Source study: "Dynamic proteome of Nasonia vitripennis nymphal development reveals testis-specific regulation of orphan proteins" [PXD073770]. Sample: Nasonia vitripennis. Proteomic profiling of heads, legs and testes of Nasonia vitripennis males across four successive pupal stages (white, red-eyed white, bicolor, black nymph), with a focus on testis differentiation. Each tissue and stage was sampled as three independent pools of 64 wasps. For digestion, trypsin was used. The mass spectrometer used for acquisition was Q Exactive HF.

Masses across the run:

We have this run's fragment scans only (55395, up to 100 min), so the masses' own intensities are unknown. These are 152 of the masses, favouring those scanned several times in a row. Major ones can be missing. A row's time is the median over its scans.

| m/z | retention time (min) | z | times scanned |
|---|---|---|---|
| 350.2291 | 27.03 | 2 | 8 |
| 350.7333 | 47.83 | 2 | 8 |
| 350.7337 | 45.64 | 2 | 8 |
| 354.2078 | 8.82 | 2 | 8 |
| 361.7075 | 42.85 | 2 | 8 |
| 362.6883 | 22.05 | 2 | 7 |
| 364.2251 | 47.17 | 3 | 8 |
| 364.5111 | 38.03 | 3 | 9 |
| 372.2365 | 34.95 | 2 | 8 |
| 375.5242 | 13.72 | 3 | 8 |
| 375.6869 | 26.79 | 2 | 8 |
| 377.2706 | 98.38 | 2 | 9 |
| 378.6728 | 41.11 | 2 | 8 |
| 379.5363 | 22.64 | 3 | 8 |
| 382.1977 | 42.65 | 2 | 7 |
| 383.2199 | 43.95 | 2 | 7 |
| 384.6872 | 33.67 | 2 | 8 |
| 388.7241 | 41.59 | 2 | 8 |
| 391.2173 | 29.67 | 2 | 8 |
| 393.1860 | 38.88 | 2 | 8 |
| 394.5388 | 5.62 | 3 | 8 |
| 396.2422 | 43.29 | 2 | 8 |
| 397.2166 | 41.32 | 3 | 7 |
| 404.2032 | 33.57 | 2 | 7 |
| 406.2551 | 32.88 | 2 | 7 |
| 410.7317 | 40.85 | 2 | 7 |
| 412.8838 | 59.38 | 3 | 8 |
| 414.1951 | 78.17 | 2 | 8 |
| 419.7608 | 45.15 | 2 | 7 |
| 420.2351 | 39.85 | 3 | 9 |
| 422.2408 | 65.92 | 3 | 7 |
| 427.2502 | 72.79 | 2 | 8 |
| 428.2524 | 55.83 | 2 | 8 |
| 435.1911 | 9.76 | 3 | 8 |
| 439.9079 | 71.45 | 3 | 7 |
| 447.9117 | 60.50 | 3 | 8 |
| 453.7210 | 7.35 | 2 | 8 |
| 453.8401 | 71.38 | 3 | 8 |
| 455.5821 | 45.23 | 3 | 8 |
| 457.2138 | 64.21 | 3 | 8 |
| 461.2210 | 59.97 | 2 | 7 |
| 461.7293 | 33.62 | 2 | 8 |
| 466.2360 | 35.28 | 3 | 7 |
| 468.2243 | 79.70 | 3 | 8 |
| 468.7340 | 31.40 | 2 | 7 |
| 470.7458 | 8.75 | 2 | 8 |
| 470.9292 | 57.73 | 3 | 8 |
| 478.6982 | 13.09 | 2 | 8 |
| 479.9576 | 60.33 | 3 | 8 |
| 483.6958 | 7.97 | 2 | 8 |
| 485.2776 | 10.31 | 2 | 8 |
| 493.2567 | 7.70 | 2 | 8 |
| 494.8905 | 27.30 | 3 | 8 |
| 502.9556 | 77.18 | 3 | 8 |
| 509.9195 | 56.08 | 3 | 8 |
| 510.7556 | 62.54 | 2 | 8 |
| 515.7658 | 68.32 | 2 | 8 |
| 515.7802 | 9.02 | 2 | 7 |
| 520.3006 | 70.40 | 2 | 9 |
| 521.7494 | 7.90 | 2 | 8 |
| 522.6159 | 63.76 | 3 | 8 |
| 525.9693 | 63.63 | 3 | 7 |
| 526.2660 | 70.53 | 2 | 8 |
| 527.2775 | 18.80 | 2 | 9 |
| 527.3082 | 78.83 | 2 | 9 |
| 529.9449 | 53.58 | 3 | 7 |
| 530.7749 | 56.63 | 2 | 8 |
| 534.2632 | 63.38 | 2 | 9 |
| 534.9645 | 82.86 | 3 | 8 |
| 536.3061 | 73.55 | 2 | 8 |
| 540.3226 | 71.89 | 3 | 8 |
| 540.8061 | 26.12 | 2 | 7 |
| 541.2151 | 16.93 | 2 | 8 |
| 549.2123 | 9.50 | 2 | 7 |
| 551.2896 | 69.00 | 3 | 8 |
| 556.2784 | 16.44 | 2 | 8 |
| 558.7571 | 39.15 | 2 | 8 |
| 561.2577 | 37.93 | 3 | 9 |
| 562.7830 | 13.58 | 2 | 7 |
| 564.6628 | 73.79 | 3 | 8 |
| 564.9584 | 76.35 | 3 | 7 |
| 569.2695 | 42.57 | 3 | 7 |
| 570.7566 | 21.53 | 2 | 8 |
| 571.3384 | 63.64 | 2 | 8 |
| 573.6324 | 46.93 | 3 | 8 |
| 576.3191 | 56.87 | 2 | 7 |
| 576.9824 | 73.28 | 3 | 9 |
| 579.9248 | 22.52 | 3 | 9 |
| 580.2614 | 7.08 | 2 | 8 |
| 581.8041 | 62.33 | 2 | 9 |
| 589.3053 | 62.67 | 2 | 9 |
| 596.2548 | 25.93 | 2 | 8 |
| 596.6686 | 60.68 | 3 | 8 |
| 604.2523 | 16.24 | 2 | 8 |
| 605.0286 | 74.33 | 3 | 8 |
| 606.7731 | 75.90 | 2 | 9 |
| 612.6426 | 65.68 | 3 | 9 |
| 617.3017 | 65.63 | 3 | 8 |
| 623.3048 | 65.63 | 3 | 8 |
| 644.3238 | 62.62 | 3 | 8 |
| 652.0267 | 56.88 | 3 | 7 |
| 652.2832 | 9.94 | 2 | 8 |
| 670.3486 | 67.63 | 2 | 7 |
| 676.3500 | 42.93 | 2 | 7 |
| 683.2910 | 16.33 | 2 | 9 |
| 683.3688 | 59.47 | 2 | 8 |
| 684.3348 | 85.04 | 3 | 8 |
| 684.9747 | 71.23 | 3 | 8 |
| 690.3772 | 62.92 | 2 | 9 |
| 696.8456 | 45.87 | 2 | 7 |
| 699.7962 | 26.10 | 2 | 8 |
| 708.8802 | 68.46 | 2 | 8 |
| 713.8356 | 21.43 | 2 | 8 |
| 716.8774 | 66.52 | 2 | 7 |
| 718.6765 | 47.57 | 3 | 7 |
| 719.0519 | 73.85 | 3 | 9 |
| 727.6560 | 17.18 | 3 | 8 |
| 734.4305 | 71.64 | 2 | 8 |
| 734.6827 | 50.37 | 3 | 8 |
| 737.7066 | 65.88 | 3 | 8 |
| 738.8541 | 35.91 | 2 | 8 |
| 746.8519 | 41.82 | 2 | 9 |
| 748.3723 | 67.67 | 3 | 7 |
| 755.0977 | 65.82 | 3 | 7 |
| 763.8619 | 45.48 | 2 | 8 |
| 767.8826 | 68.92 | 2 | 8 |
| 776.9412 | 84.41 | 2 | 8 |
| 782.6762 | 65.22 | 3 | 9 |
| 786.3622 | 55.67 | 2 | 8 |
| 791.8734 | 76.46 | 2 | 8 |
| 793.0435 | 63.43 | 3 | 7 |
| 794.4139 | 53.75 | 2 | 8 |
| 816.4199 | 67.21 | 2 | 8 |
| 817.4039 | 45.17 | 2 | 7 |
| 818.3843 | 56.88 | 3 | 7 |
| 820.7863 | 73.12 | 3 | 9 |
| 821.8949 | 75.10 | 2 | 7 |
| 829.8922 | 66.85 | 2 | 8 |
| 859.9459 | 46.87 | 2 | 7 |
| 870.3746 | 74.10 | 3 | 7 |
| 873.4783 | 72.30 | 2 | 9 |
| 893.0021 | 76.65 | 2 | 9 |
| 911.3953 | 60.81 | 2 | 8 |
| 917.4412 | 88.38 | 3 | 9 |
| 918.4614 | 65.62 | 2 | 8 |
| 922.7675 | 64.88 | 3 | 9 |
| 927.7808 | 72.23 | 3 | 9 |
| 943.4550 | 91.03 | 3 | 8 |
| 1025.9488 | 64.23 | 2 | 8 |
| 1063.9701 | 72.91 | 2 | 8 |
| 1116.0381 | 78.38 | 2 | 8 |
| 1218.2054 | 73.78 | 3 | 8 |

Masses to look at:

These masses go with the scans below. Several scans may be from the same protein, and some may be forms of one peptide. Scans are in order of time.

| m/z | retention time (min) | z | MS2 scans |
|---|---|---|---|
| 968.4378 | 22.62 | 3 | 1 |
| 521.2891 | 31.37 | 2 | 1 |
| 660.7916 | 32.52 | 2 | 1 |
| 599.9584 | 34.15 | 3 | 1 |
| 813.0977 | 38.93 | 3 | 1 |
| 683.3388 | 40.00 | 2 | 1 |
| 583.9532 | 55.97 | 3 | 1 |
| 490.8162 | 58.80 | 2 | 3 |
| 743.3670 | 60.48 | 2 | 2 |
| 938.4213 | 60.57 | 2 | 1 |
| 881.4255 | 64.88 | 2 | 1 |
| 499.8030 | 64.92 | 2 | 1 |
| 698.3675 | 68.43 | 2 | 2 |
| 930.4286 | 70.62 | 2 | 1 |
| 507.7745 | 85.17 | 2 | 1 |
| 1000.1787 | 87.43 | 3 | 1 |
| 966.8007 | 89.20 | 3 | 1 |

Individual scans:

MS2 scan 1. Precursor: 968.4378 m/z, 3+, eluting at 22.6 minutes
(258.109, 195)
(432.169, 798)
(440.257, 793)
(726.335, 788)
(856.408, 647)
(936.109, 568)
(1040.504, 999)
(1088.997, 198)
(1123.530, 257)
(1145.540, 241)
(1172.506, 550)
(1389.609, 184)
Match: not identified

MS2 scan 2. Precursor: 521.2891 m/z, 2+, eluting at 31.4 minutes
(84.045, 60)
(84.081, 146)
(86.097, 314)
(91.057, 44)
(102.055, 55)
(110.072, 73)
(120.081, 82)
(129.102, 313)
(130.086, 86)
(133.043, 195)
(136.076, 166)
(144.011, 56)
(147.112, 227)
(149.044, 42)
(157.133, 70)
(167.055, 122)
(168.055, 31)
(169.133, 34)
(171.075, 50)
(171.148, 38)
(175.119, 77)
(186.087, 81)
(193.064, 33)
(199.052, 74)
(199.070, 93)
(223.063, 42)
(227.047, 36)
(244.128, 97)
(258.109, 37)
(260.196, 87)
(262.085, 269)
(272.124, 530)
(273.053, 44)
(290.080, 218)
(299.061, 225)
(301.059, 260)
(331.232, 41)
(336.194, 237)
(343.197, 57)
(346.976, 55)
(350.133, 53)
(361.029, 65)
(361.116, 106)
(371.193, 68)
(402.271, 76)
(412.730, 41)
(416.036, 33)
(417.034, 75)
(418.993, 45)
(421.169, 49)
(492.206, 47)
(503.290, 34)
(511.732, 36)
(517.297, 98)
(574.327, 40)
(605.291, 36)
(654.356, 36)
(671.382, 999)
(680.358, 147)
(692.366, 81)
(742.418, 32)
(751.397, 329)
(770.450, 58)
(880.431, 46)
Match: GDVVPASQIR (confidence 0.99)
From: Uncharacterized protein (A0A7M7LV71)
Assignments:
mz,ion
84.045,Imm-Q-NH3
86.097,Imm-L/I
175.119,y1
244.128,a3
272.124,b3
336.194,y6^2
343.197,a4
371.193,b4
503.290,y4
574.327,y5
654.356,y6-NH3
671.382,y6
770.450,y7
Probably mixed in: C[Carbamidomethyl]EAYDAALK/2 at m/z 520.74, with y1 147.112, y2 260.196, b2 290.080, y3 331.232, b3 361.116, y4 402.271, y5 517.297, y6 680.358, y7 751.397

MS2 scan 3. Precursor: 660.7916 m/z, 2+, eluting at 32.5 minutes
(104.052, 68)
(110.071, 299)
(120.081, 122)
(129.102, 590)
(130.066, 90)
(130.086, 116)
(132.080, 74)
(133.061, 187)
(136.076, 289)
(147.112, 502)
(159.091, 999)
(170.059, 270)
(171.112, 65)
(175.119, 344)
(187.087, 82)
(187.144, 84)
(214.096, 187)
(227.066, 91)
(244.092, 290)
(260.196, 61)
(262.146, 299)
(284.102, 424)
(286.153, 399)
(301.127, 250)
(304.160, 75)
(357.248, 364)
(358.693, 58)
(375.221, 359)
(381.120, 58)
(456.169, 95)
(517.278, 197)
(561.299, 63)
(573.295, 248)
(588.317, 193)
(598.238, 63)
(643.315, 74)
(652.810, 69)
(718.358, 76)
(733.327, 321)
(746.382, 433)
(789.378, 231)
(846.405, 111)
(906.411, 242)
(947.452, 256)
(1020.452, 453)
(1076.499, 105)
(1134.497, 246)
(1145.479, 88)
Match: WNNC[Carbamidomethyl]GTAC[Carbamidomethyl]PLK (confidence 0.90)
From: TIL domain-containing protein (100122687, A0A7M7M2V7)
Assignments:
mz,ion
129.102,y1-H2O
130.086,y1-NH3
147.112,y1
159.091,Imm-W
260.196,y2
284.102,b2-NH3
301.127,b2
357.248,y3
517.278,y4
588.317,y5
746.382,y7
906.411,y8
1020.452,y9
1134.497,y10
Probably mixed in: DQETIC[Carbamidomethyl]PVDSR/2 at m/z 660.30, with y1 175.119, b2 244.092, y5 573.295, y6 733.327, y7 846.405, y8 947.452, y9 1076.499, b10 1145.479

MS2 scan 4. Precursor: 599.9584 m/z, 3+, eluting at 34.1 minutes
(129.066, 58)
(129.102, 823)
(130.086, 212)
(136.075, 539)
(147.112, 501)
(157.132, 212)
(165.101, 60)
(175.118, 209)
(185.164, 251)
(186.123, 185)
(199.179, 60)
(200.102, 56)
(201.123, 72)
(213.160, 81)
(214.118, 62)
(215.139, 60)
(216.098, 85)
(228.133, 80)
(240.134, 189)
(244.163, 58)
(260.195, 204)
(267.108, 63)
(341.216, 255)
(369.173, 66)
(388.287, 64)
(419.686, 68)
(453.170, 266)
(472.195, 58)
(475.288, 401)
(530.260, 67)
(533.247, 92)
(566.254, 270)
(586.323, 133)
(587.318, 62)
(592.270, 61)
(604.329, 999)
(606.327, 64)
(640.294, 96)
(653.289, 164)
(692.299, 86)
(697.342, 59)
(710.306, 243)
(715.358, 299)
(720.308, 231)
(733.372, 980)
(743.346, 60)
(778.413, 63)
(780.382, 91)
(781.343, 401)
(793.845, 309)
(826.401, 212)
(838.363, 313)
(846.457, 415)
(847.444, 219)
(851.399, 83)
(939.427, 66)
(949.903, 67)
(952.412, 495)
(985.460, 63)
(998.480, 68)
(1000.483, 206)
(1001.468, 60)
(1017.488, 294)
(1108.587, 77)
Match: GEHEISGAGNLEEGGTLK (confidence 0.99)
From: Uncharacterized protein (A0A7M7LV71)
Assignments:
mz,ion
129.066,internal-GA
129.102,y1-H2O
130.086,y1-NH3
147.112,y1
201.123,y4-NH3^2
215.139,internal-TL
216.098,internal-SGA
228.133,internal-NL
260.195,y2
267.108,internal-EH
419.686,b9^2
453.170,b4
475.288,y5
533.247,b11^2
566.254,b5
586.323,y6-H2O
604.329,y6
653.289,b6
692.299,b7-H2O
710.306,b7
715.358,y7-H2O
733.372,y7
781.343,b8
838.363,b9
846.457,y8
952.412,b10
1000.483,y10-NH3

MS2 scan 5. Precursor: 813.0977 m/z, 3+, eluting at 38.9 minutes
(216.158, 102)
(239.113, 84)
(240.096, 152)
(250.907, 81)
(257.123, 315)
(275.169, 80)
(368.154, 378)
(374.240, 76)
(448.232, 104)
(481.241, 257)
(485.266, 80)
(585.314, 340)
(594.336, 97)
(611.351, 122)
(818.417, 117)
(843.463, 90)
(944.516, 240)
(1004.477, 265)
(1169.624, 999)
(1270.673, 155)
Match: QQQIITQQQATPQTNVQQVQK (confidence 0.90)
From: Myb-like domain-containing protein (A0A7M7TAD0)
Assignments:
mz,ion
239.113,b2-H2O
240.096,b2-NH3
257.123,b2
275.169,y2
368.154,b3-NH3
374.240,y3
481.241,b4-NH3
485.266,y4-NH3
585.314,y10^2
611.351,b5
843.463,y7
944.516,y8
1169.624,y10
1270.673,y11

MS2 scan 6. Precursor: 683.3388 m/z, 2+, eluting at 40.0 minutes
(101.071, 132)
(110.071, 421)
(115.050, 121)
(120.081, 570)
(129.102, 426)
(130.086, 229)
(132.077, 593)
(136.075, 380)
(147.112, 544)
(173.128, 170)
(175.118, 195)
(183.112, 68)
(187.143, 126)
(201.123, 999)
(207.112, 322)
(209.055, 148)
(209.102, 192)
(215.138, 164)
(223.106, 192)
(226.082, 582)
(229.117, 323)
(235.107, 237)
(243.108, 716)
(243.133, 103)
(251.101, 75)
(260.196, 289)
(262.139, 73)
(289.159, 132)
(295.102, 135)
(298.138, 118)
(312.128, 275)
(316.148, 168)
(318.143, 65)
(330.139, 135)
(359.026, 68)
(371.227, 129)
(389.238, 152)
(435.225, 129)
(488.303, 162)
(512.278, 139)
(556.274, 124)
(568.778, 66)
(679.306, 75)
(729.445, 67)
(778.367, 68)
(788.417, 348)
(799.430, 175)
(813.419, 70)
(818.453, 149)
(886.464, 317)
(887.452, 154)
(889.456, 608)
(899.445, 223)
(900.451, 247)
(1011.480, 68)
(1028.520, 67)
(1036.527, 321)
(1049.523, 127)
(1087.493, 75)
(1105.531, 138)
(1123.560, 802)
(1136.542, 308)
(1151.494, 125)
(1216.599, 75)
Match: NQSFTGNEVEIK (confidence 0.99)
From: Uncharacterized protein (A0A7M7LV71)
Assignments:
mz,ion
101.071,Imm-Q
120.081,Imm-F
129.102,y1-H2O
130.086,y1-NH3
147.112,y1
201.123,internal-EV-CO
207.112,internal-SF-CO
215.138,internal-EI-CO
226.082,b2-NH3
229.117,internal-EV
235.107,internal-SF
243.108,b2
243.133,internal-EI
260.196,y2
312.128,b3-H2O
330.139,b3
371.227,y3-H2O
389.238,y3
488.303,y4
788.417,y7
889.456,y8
1036.527,y9
1123.560,y10

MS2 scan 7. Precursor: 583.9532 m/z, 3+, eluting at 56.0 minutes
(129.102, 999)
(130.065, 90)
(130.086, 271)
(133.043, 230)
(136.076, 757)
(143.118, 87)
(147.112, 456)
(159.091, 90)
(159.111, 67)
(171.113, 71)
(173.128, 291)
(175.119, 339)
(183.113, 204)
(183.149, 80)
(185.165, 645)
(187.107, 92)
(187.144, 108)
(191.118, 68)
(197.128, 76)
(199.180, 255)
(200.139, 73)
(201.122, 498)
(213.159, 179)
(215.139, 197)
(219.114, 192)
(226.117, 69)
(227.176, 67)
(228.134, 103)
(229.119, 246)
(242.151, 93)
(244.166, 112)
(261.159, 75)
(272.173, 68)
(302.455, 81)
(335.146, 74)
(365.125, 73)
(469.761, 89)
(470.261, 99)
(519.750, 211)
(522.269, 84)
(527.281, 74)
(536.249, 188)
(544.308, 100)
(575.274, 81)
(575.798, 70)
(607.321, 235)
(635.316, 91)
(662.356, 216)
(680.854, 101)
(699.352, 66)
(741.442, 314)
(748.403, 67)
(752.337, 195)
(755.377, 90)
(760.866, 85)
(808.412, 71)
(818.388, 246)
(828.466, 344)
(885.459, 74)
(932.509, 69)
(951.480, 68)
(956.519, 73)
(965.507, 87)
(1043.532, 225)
Match: IDC[Carbamidomethyl]FGIGTHLVTC[Carbamidomethyl]QK via the M+1 peak (confidence 0.99)
From: Nicotinate phosphoribosyltransferase (A0A7M7QE81)
Assignments:
mz,ion
129.102,y1-H2O
130.086,y1-NH3
133.043,Imm-C(cam)
147.112,y1
201.122,a2
228.134,internal-GIG
229.119,b2
365.125,internal-C[Carbamidomethyl]FG
522.269,y9^2
536.249,y4
607.321,y11^2
635.316,y5
680.854,y12^2
748.403,y6
760.866,y13^2
818.388,y14^2
885.459,y7
1043.532,y9

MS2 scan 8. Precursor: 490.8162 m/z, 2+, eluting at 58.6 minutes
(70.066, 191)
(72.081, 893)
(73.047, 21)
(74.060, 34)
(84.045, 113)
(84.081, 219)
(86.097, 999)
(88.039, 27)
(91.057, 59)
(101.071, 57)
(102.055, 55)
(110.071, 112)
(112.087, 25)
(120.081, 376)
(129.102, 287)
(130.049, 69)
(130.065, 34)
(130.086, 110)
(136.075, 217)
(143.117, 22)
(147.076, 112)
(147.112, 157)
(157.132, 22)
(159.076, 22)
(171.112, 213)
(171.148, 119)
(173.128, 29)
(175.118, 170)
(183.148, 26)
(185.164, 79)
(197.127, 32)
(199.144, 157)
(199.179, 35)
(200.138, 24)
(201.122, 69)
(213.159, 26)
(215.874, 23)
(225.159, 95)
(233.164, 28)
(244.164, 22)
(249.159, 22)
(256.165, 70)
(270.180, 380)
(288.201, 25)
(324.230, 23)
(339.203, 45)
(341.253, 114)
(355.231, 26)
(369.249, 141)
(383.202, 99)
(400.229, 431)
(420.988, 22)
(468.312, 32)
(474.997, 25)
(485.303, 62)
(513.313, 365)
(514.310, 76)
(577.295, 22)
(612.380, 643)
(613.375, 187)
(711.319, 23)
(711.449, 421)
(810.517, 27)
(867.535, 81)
Match: LGVVVLPGAR (confidence 0.99)
From: Uncharacterized protein (A0A7M7LV71)
Assignments:
mz,ion
70.066,Imm-P
72.081,Imm-V
86.097,Imm-L/I
112.087,Imm-R-NH3
143.117,a2
171.112,b2
171.148,internal-VV-CO
175.118,y1
185.164,internal-VL-CO
199.144,internal-VV
213.159,internal-VL
256.165,internal-GVV
270.180,b3
339.203,internal-LPGA
341.253,a4
355.231,internal-GVVV
369.249,b4
383.202,y4-NH3
400.229,y4
468.312,b5
513.313,y5
612.380,y6
711.449,y7
810.517,y8
867.535,y9

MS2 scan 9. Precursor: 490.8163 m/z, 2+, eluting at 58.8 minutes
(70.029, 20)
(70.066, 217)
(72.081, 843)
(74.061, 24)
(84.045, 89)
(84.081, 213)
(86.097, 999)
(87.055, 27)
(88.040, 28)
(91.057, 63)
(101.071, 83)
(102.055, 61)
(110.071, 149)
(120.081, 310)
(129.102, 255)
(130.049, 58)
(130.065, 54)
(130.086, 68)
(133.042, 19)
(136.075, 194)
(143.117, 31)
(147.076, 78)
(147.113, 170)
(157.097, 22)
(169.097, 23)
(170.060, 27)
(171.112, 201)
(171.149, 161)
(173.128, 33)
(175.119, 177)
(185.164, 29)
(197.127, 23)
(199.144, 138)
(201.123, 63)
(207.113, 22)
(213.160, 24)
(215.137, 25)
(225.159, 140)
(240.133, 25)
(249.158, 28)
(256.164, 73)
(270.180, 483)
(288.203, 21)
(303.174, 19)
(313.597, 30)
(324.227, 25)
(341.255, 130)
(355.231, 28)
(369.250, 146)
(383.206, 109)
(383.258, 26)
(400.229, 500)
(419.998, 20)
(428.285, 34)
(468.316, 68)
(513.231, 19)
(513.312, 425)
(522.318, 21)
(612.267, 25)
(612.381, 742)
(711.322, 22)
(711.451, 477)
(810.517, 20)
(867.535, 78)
The same precursor as scan 8 and at about the same time. The peaks in common include scan 8's b5, y1, y4, y5, y6, y7, y8 and y9.
Match: LGVVVLPGAR (confidence 0.99)
From: Uncharacterized protein (A0A7M7LV71)
Assignments:
mz,ion
70.066,Imm-P
72.081,Imm-V
86.097,Imm-L/I
129.102,internal-GV-CO
143.117,a2
157.097,internal-GV
171.112,b2
171.149,internal-VV-CO
175.119,y1
185.164,internal-VL-CO
199.144,internal-VV
213.160,internal-VL
256.164,internal-GVV
270.180,b3
303.174,y3
341.255,a4
355.231,internal-GVVV
369.250,b4
383.206,y4-NH3
400.229,y4
468.316,b5
513.312,y5
612.381,y6
711.451,y7
810.517,y8
867.535,y9

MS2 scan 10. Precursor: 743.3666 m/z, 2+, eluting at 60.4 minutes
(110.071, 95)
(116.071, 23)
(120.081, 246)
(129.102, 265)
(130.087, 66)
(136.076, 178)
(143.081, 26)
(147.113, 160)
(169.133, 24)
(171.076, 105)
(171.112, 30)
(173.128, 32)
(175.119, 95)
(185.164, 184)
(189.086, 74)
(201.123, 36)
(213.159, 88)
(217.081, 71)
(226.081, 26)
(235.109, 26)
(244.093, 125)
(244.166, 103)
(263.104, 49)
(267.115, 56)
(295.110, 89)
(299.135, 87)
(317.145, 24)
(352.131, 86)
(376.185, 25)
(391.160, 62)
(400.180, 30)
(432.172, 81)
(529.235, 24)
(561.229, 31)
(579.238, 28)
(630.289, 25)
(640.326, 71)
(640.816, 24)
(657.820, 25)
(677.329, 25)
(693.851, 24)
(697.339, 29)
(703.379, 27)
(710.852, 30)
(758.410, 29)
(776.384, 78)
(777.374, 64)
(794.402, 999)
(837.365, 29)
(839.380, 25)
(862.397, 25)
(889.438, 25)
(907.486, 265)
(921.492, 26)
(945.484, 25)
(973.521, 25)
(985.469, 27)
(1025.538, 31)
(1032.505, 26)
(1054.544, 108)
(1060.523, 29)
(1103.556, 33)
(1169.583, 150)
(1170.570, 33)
Match: STQDFLPSNTFTK (confidence 0.99)
From: Uncharacterized protein (A0A7M7LV71)
Assignments:
mz,ion
120.081,Imm-F
129.102,y1-H2O
130.087,y1-NH3
147.113,y1
171.076,b2-H2O
189.086,b2
235.109,internal-DF-CO
244.093,internal-QD
263.104,internal-DF
299.135,b3-H2O
317.145,b3
376.185,internal-DFL
391.160,internal-QDF
400.180,internal-PSNT
432.172,b4
561.229,b5-H2O
579.238,b5
640.816,y11-NH3^2
777.374,y7-NH3
794.402,y7
907.486,y8
1054.544,y9
1169.583,y10

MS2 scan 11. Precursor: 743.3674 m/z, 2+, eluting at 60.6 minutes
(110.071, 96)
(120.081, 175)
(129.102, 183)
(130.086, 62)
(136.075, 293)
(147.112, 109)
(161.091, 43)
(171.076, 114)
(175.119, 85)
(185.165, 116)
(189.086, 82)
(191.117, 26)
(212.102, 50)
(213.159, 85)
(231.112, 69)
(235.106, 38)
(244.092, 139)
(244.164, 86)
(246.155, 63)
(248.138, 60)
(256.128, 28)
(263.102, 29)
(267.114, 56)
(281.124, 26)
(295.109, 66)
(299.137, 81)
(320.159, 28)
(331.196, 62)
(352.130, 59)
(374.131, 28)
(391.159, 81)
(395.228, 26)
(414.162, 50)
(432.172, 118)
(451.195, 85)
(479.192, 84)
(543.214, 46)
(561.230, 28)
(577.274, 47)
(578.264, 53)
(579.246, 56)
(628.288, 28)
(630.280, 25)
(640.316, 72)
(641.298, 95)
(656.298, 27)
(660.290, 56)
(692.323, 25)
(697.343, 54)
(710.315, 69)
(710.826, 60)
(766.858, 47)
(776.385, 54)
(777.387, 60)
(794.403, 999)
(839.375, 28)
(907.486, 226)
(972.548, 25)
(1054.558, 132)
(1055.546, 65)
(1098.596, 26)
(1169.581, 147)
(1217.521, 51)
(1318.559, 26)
Same precursor as scan 10 and at about the same time. Shared peaks include that scan's b2, b4, b5, y1, y7, y8, y9 and y10.
Match: STQDFLPSNTFTK (confidence 0.99)
From: Uncharacterized protein (A0A7M7LV71)
Assignments:
mz,ion
120.081,Imm-F
129.102,y1-H2O
130.086,y1-NH3
147.112,y1
161.091,a2
171.076,b2-H2O
189.086,b2
235.106,internal-DF-CO
244.092,internal-QD
263.102,internal-DF
299.137,b3-H2O
391.159,internal-QDF
395.228,y3
414.162,b4-H2O
432.172,b4
561.230,b5-H2O
579.246,b5
640.316,y11-H2O^2
692.323,b6
776.385,y7-H2O
794.403,y7
907.486,y8
1054.558,y9
1169.581,y10

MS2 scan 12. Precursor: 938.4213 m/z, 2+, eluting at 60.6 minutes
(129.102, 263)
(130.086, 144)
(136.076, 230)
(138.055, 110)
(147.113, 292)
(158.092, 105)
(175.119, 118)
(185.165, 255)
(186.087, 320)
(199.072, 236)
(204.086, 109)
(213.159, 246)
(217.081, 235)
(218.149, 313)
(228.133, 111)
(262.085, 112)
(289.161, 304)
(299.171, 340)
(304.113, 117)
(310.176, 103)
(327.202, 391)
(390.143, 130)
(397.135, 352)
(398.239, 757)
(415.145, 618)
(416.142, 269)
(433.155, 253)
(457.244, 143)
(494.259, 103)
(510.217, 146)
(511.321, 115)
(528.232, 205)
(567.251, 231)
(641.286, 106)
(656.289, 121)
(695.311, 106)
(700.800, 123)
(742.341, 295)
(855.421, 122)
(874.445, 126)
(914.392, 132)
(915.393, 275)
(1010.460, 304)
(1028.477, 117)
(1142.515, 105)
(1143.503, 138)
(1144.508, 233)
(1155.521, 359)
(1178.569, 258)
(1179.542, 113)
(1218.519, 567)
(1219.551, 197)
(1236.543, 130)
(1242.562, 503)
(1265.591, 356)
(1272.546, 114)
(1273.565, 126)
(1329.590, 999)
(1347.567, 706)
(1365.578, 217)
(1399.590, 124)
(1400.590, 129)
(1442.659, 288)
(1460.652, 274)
Match: ESDTLSSGNELTM[Oxidation]FEAK via the M+1 peak (confidence 0.99)
From: omega-amidase (A0A7M7QWW1)
Assignments:
mz,ion
129.102,y1-H2O
130.086,y1-NH3
147.113,y1
199.072,b2-H2O
217.081,b2
218.149,y2
304.113,a3
415.145,b4-H2O
433.155,b4
494.259,y4
528.232,b5-H2O
641.286,y5
656.289,y12-H2O^2
742.341,y6
855.421,y7
1155.521,y10
1178.569,y11-CH4SO
1242.562,y11
1265.591,y12-CH4SO
1329.590,y12
1442.659,y13

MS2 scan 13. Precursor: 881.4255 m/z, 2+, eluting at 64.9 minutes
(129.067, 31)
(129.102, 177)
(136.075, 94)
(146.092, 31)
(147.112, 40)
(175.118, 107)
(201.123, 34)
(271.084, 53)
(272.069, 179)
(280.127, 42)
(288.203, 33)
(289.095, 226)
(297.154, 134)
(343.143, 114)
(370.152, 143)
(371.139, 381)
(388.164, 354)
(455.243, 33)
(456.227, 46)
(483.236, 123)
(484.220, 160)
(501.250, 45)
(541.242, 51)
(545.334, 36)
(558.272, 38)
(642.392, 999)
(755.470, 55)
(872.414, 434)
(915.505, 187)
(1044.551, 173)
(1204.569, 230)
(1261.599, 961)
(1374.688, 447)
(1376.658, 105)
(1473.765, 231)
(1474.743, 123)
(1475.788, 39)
Match: QC[Carbamidomethyl]VIGC[Carbamidomethyl]EC[Carbamidomethyl]IPGTVLR (confidence 0.99)
From: TIL domain-containing protein (100122687, A0A7M7M2V7)
Assignments:
mz,ion
175.118,y1
201.123,internal-TV
271.084,b2-H2O
272.069,b2-NH3
288.203,y2
289.095,b2
370.152,b3-H2O
371.139,b3-NH3
388.164,b3
483.236,b4-H2O
484.220,b4-NH3
501.250,b4
541.242,b5-NH3
545.334,y5
558.272,b5
642.392,y6
755.470,y7
872.414,parent-H2O^2
915.505,y8
1044.551,y9
1204.569,y10
1261.599,y11
1374.688,y12
1473.765,y13

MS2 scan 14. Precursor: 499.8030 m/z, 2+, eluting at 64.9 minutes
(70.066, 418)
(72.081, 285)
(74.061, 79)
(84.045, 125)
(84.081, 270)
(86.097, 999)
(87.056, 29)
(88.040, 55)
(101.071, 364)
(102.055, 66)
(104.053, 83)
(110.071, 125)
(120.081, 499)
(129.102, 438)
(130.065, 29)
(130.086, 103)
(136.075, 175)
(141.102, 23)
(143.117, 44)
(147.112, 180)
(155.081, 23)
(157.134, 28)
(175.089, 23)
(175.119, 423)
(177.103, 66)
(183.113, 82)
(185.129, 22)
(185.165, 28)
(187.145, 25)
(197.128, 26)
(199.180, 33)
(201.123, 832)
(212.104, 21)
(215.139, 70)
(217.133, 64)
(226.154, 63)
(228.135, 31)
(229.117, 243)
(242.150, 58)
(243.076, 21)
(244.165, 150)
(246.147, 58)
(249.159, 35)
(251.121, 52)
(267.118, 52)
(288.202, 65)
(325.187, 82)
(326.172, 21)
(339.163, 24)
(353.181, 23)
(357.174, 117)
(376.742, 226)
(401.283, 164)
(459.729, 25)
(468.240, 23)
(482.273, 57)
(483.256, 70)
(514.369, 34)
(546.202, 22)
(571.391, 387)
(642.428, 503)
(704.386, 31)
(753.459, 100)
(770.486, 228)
Match: DLQAGILIR (confidence 0.99)
From: Uncharacterized protein (A0A7M7LV71)
Assignments:
mz,ion
84.045,Imm-Q-NH3
86.097,Imm-L/I
88.040,a1
101.071,Imm-Q
175.119,y1
201.123,a2
229.117,b2
242.150,internal-LQ
288.202,y2
339.163,b3-H2O
357.174,b3
401.283,y3
514.369,y4
571.391,y5
642.428,y6
753.459,y7-NH3
770.486,y7

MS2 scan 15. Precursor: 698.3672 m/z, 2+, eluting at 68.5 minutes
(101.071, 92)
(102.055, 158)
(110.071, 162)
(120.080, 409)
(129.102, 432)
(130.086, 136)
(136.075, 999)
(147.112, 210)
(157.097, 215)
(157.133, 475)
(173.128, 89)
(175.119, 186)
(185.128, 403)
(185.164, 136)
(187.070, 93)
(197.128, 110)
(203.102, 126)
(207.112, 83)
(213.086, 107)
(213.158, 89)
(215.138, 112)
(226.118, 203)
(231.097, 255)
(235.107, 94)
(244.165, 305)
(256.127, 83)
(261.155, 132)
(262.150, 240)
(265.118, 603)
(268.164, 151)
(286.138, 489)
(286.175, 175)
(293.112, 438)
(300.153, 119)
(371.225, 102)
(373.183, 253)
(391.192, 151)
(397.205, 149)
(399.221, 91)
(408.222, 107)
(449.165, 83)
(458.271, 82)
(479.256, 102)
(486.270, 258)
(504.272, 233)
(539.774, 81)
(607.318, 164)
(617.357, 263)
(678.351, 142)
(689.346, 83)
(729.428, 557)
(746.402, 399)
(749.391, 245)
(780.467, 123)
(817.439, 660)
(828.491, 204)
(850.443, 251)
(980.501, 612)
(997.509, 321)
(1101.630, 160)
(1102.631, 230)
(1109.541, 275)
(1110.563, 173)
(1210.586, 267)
Match: VGEIFTAAGAAFNK (confidence 0.99)
From: Myb-like domain-containing protein (A0A7M7TAD0)
Assignments:
mz,ion
102.055,Imm-E
120.080,Imm-F
129.102,a2
130.086,y1-NH3
147.112,y1
157.097,b2
261.155,y2
286.138,b3
300.153,internal-GEI
371.225,a4
391.192,y3-NH3
399.221,b4
408.222,y3
479.256,y4
607.318,y6
678.351,y7
749.391,y8
850.443,y9
997.509,y10
Probably mixed in: ALTEYAEIIESR/2 at m/z 697.86, with y1 175.119, b2 185.128, y2 262.150, b3 286.175, y4 504.272, y5 617.357, y6 746.402, y7 817.439, y8 980.501, y9 1109.541, y10 1210.586

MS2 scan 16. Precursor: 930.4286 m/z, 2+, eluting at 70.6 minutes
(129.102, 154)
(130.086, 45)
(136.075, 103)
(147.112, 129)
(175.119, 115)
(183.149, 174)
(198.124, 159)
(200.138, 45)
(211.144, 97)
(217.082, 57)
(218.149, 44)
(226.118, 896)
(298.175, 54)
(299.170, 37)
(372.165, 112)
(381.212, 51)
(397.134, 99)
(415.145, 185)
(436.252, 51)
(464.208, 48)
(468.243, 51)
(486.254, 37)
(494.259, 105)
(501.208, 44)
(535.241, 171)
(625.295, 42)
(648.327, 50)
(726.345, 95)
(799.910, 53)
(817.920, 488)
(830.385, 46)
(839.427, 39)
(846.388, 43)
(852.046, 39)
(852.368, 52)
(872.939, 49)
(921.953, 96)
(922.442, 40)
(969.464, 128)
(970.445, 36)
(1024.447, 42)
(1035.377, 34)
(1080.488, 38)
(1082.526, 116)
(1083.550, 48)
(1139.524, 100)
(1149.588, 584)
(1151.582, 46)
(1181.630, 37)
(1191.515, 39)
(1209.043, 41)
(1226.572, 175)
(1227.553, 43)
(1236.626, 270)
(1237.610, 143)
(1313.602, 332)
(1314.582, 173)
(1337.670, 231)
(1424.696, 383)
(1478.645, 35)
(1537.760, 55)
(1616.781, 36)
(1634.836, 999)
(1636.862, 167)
Match: ESDTLSSGNELTMFEAK via the M+1 peak (confidence 0.99)
From: omega-amidase (A0A7M7QWW1)
Assignments:
mz,ion
129.102,y1-H2O
130.086,y1-NH3
147.112,y1
200.138,y2-H2O
217.082,b2
218.149,y2
415.145,b4-H2O
494.259,y4
625.295,y5
726.345,y6
839.427,y7
1082.526,y9
1139.524,y10
1226.572,y11
1313.602,y12

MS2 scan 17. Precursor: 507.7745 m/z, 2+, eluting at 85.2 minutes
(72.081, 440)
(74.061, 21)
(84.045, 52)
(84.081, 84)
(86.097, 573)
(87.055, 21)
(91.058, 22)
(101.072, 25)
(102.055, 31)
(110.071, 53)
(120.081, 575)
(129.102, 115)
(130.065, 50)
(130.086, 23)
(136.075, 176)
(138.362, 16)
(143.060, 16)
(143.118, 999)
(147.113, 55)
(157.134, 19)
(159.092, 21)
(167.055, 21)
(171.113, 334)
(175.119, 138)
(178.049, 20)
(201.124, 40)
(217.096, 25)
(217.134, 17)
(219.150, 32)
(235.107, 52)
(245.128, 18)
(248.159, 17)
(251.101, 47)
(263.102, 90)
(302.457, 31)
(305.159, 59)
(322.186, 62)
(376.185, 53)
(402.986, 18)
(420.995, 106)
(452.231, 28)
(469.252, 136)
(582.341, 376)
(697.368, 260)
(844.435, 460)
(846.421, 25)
Match: AVFDLFFR (confidence 0.99)
From: Nicotinate phosphoribosyltransferase (A0A7M7QE81)
Assignments:
mz,ion
72.081,Imm-V
86.097,Imm-L/I
120.081,Imm-F
143.118,a2
171.113,b2
175.119,y1
235.107,internal-FD-CO
263.102,internal-FD
305.159,y2-NH3
322.186,y2
376.185,internal-FDL
452.231,y3-NH3
469.252,y3
582.341,y4
697.368,y5
844.435,y6

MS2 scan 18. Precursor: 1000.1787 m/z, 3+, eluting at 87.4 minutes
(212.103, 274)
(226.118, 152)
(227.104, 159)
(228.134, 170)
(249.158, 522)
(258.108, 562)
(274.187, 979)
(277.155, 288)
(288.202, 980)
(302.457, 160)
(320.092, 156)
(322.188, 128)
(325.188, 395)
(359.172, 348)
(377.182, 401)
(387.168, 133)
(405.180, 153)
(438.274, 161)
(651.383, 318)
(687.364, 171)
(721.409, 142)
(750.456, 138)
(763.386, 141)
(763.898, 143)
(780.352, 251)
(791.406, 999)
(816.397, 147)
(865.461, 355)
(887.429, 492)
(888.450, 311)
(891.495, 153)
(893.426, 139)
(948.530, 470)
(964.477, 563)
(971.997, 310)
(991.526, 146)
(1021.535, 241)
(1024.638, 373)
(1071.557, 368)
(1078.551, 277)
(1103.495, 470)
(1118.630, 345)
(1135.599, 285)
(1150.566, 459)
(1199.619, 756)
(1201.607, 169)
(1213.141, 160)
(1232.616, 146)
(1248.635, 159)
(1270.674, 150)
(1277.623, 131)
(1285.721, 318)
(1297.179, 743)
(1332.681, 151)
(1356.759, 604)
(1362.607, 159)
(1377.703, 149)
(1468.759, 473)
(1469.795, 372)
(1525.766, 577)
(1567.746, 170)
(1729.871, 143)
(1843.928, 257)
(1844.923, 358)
Match: unassigned

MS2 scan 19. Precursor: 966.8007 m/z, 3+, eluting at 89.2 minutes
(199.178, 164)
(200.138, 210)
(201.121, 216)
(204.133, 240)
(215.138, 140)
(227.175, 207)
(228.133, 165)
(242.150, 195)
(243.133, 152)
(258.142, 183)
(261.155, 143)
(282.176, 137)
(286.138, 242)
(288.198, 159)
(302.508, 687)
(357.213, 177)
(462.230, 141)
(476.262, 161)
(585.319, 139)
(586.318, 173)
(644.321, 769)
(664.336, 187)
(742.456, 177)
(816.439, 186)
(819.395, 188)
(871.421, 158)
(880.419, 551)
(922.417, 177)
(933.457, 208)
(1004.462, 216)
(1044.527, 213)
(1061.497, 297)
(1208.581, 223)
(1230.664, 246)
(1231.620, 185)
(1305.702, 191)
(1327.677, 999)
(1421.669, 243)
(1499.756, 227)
Match: unassigned

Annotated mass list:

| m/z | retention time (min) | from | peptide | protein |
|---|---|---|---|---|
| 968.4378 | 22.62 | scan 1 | not assigned | - |
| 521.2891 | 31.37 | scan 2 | GDVVPASQIR | Uncharacterized protein (A0A7M7LV71) |
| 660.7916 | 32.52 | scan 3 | WNNC[Carbamidomethyl]GTAC[Carbamidomethyl]PLK | TIL domain-containing protein (A0A7M7M2V7) |
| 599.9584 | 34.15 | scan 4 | GEHEISGAGNLEEGGTLK | Uncharacterized protein (A0A7M7LV71) |
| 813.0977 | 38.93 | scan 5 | QQQIITQQQATPQTNVQQVQK | Myb-like domain-containing protein (A0A7M7TAD0) |
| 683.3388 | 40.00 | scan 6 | NQSFTGNEVEIK | Uncharacterized protein (A0A7M7LV71) |
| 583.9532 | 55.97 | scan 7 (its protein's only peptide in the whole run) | IDC[Carbamidomethyl]FGIGTHLVTC[Carbamidomethyl]QK via the M+1 peak | Nicotinate phosphoribosyltransferase (A0A7M7QE81) (rests on one peptide) |
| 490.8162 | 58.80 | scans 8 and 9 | LGVVVLPGAR | Uncharacterized protein (A0A7M7LV71) |
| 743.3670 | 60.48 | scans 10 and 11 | STQDFLPSNTFTK | Uncharacterized protein (A0A7M7LV71) |
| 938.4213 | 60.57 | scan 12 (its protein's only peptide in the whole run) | ESDTLSSGNELTM[Oxidation]FEAK via the M+1 peak | omega-amidase (A0A7M7QWW1) (rests on one peptide) |
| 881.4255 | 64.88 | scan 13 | QC[Carbamidomethyl]VIGC[Carbamidomethyl]EC[Carbamidomethyl]IPGTVLR | TIL domain-containing protein (A0A7M7M2V7) |
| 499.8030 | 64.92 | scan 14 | DLQAGILIR | Uncharacterized protein (A0A7M7LV71) |
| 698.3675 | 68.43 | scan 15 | VGEIFTAAGAAFNK | Myb-like domain-containing protein (A0A7M7TAD0) |
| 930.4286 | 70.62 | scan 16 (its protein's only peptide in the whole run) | ESDTLSSGNELTMFEAK via the M+1 peak | omega-amidase (A0A7M7QWW1) (rests on one peptide) |
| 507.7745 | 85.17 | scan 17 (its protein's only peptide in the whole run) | AVFDLFFR | Nicotinate phosphoribosyltransferase (A0A7M7QE81) (rests on one peptide) |
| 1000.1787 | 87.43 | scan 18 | not assigned | - |
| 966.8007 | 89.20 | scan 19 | not assigned | - |

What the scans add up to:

- Scans 2, 4, 6, 8, 9, 10, 11 and 14: 6 peptides of Uncharacterized protein (A0A7M7LV71). These scans cover residues 35-44, 261-272, 301-313, 336-353, 393-401 and 422-431 of its 552 residues.
- Scans 3 and 13: 2 peptides of TIL domain-containing protein (100122687, A0A7M7M2V7). These scans cover residues 36-46 and 58-72 of its 86 residues.
- Scans 5 and 15: 2 peptides of Myb-like domain-containing protein (A0A7M7TAD0). These scans cover residues 10-23 and 94-114 of its 163 residues.
- Scans 7 and 17: 2 peptides of Nicotinate phosphoribosyltransferase (A0A7M7QE81). These scans cover residues 104-111 and 500-514 of its 671 residues.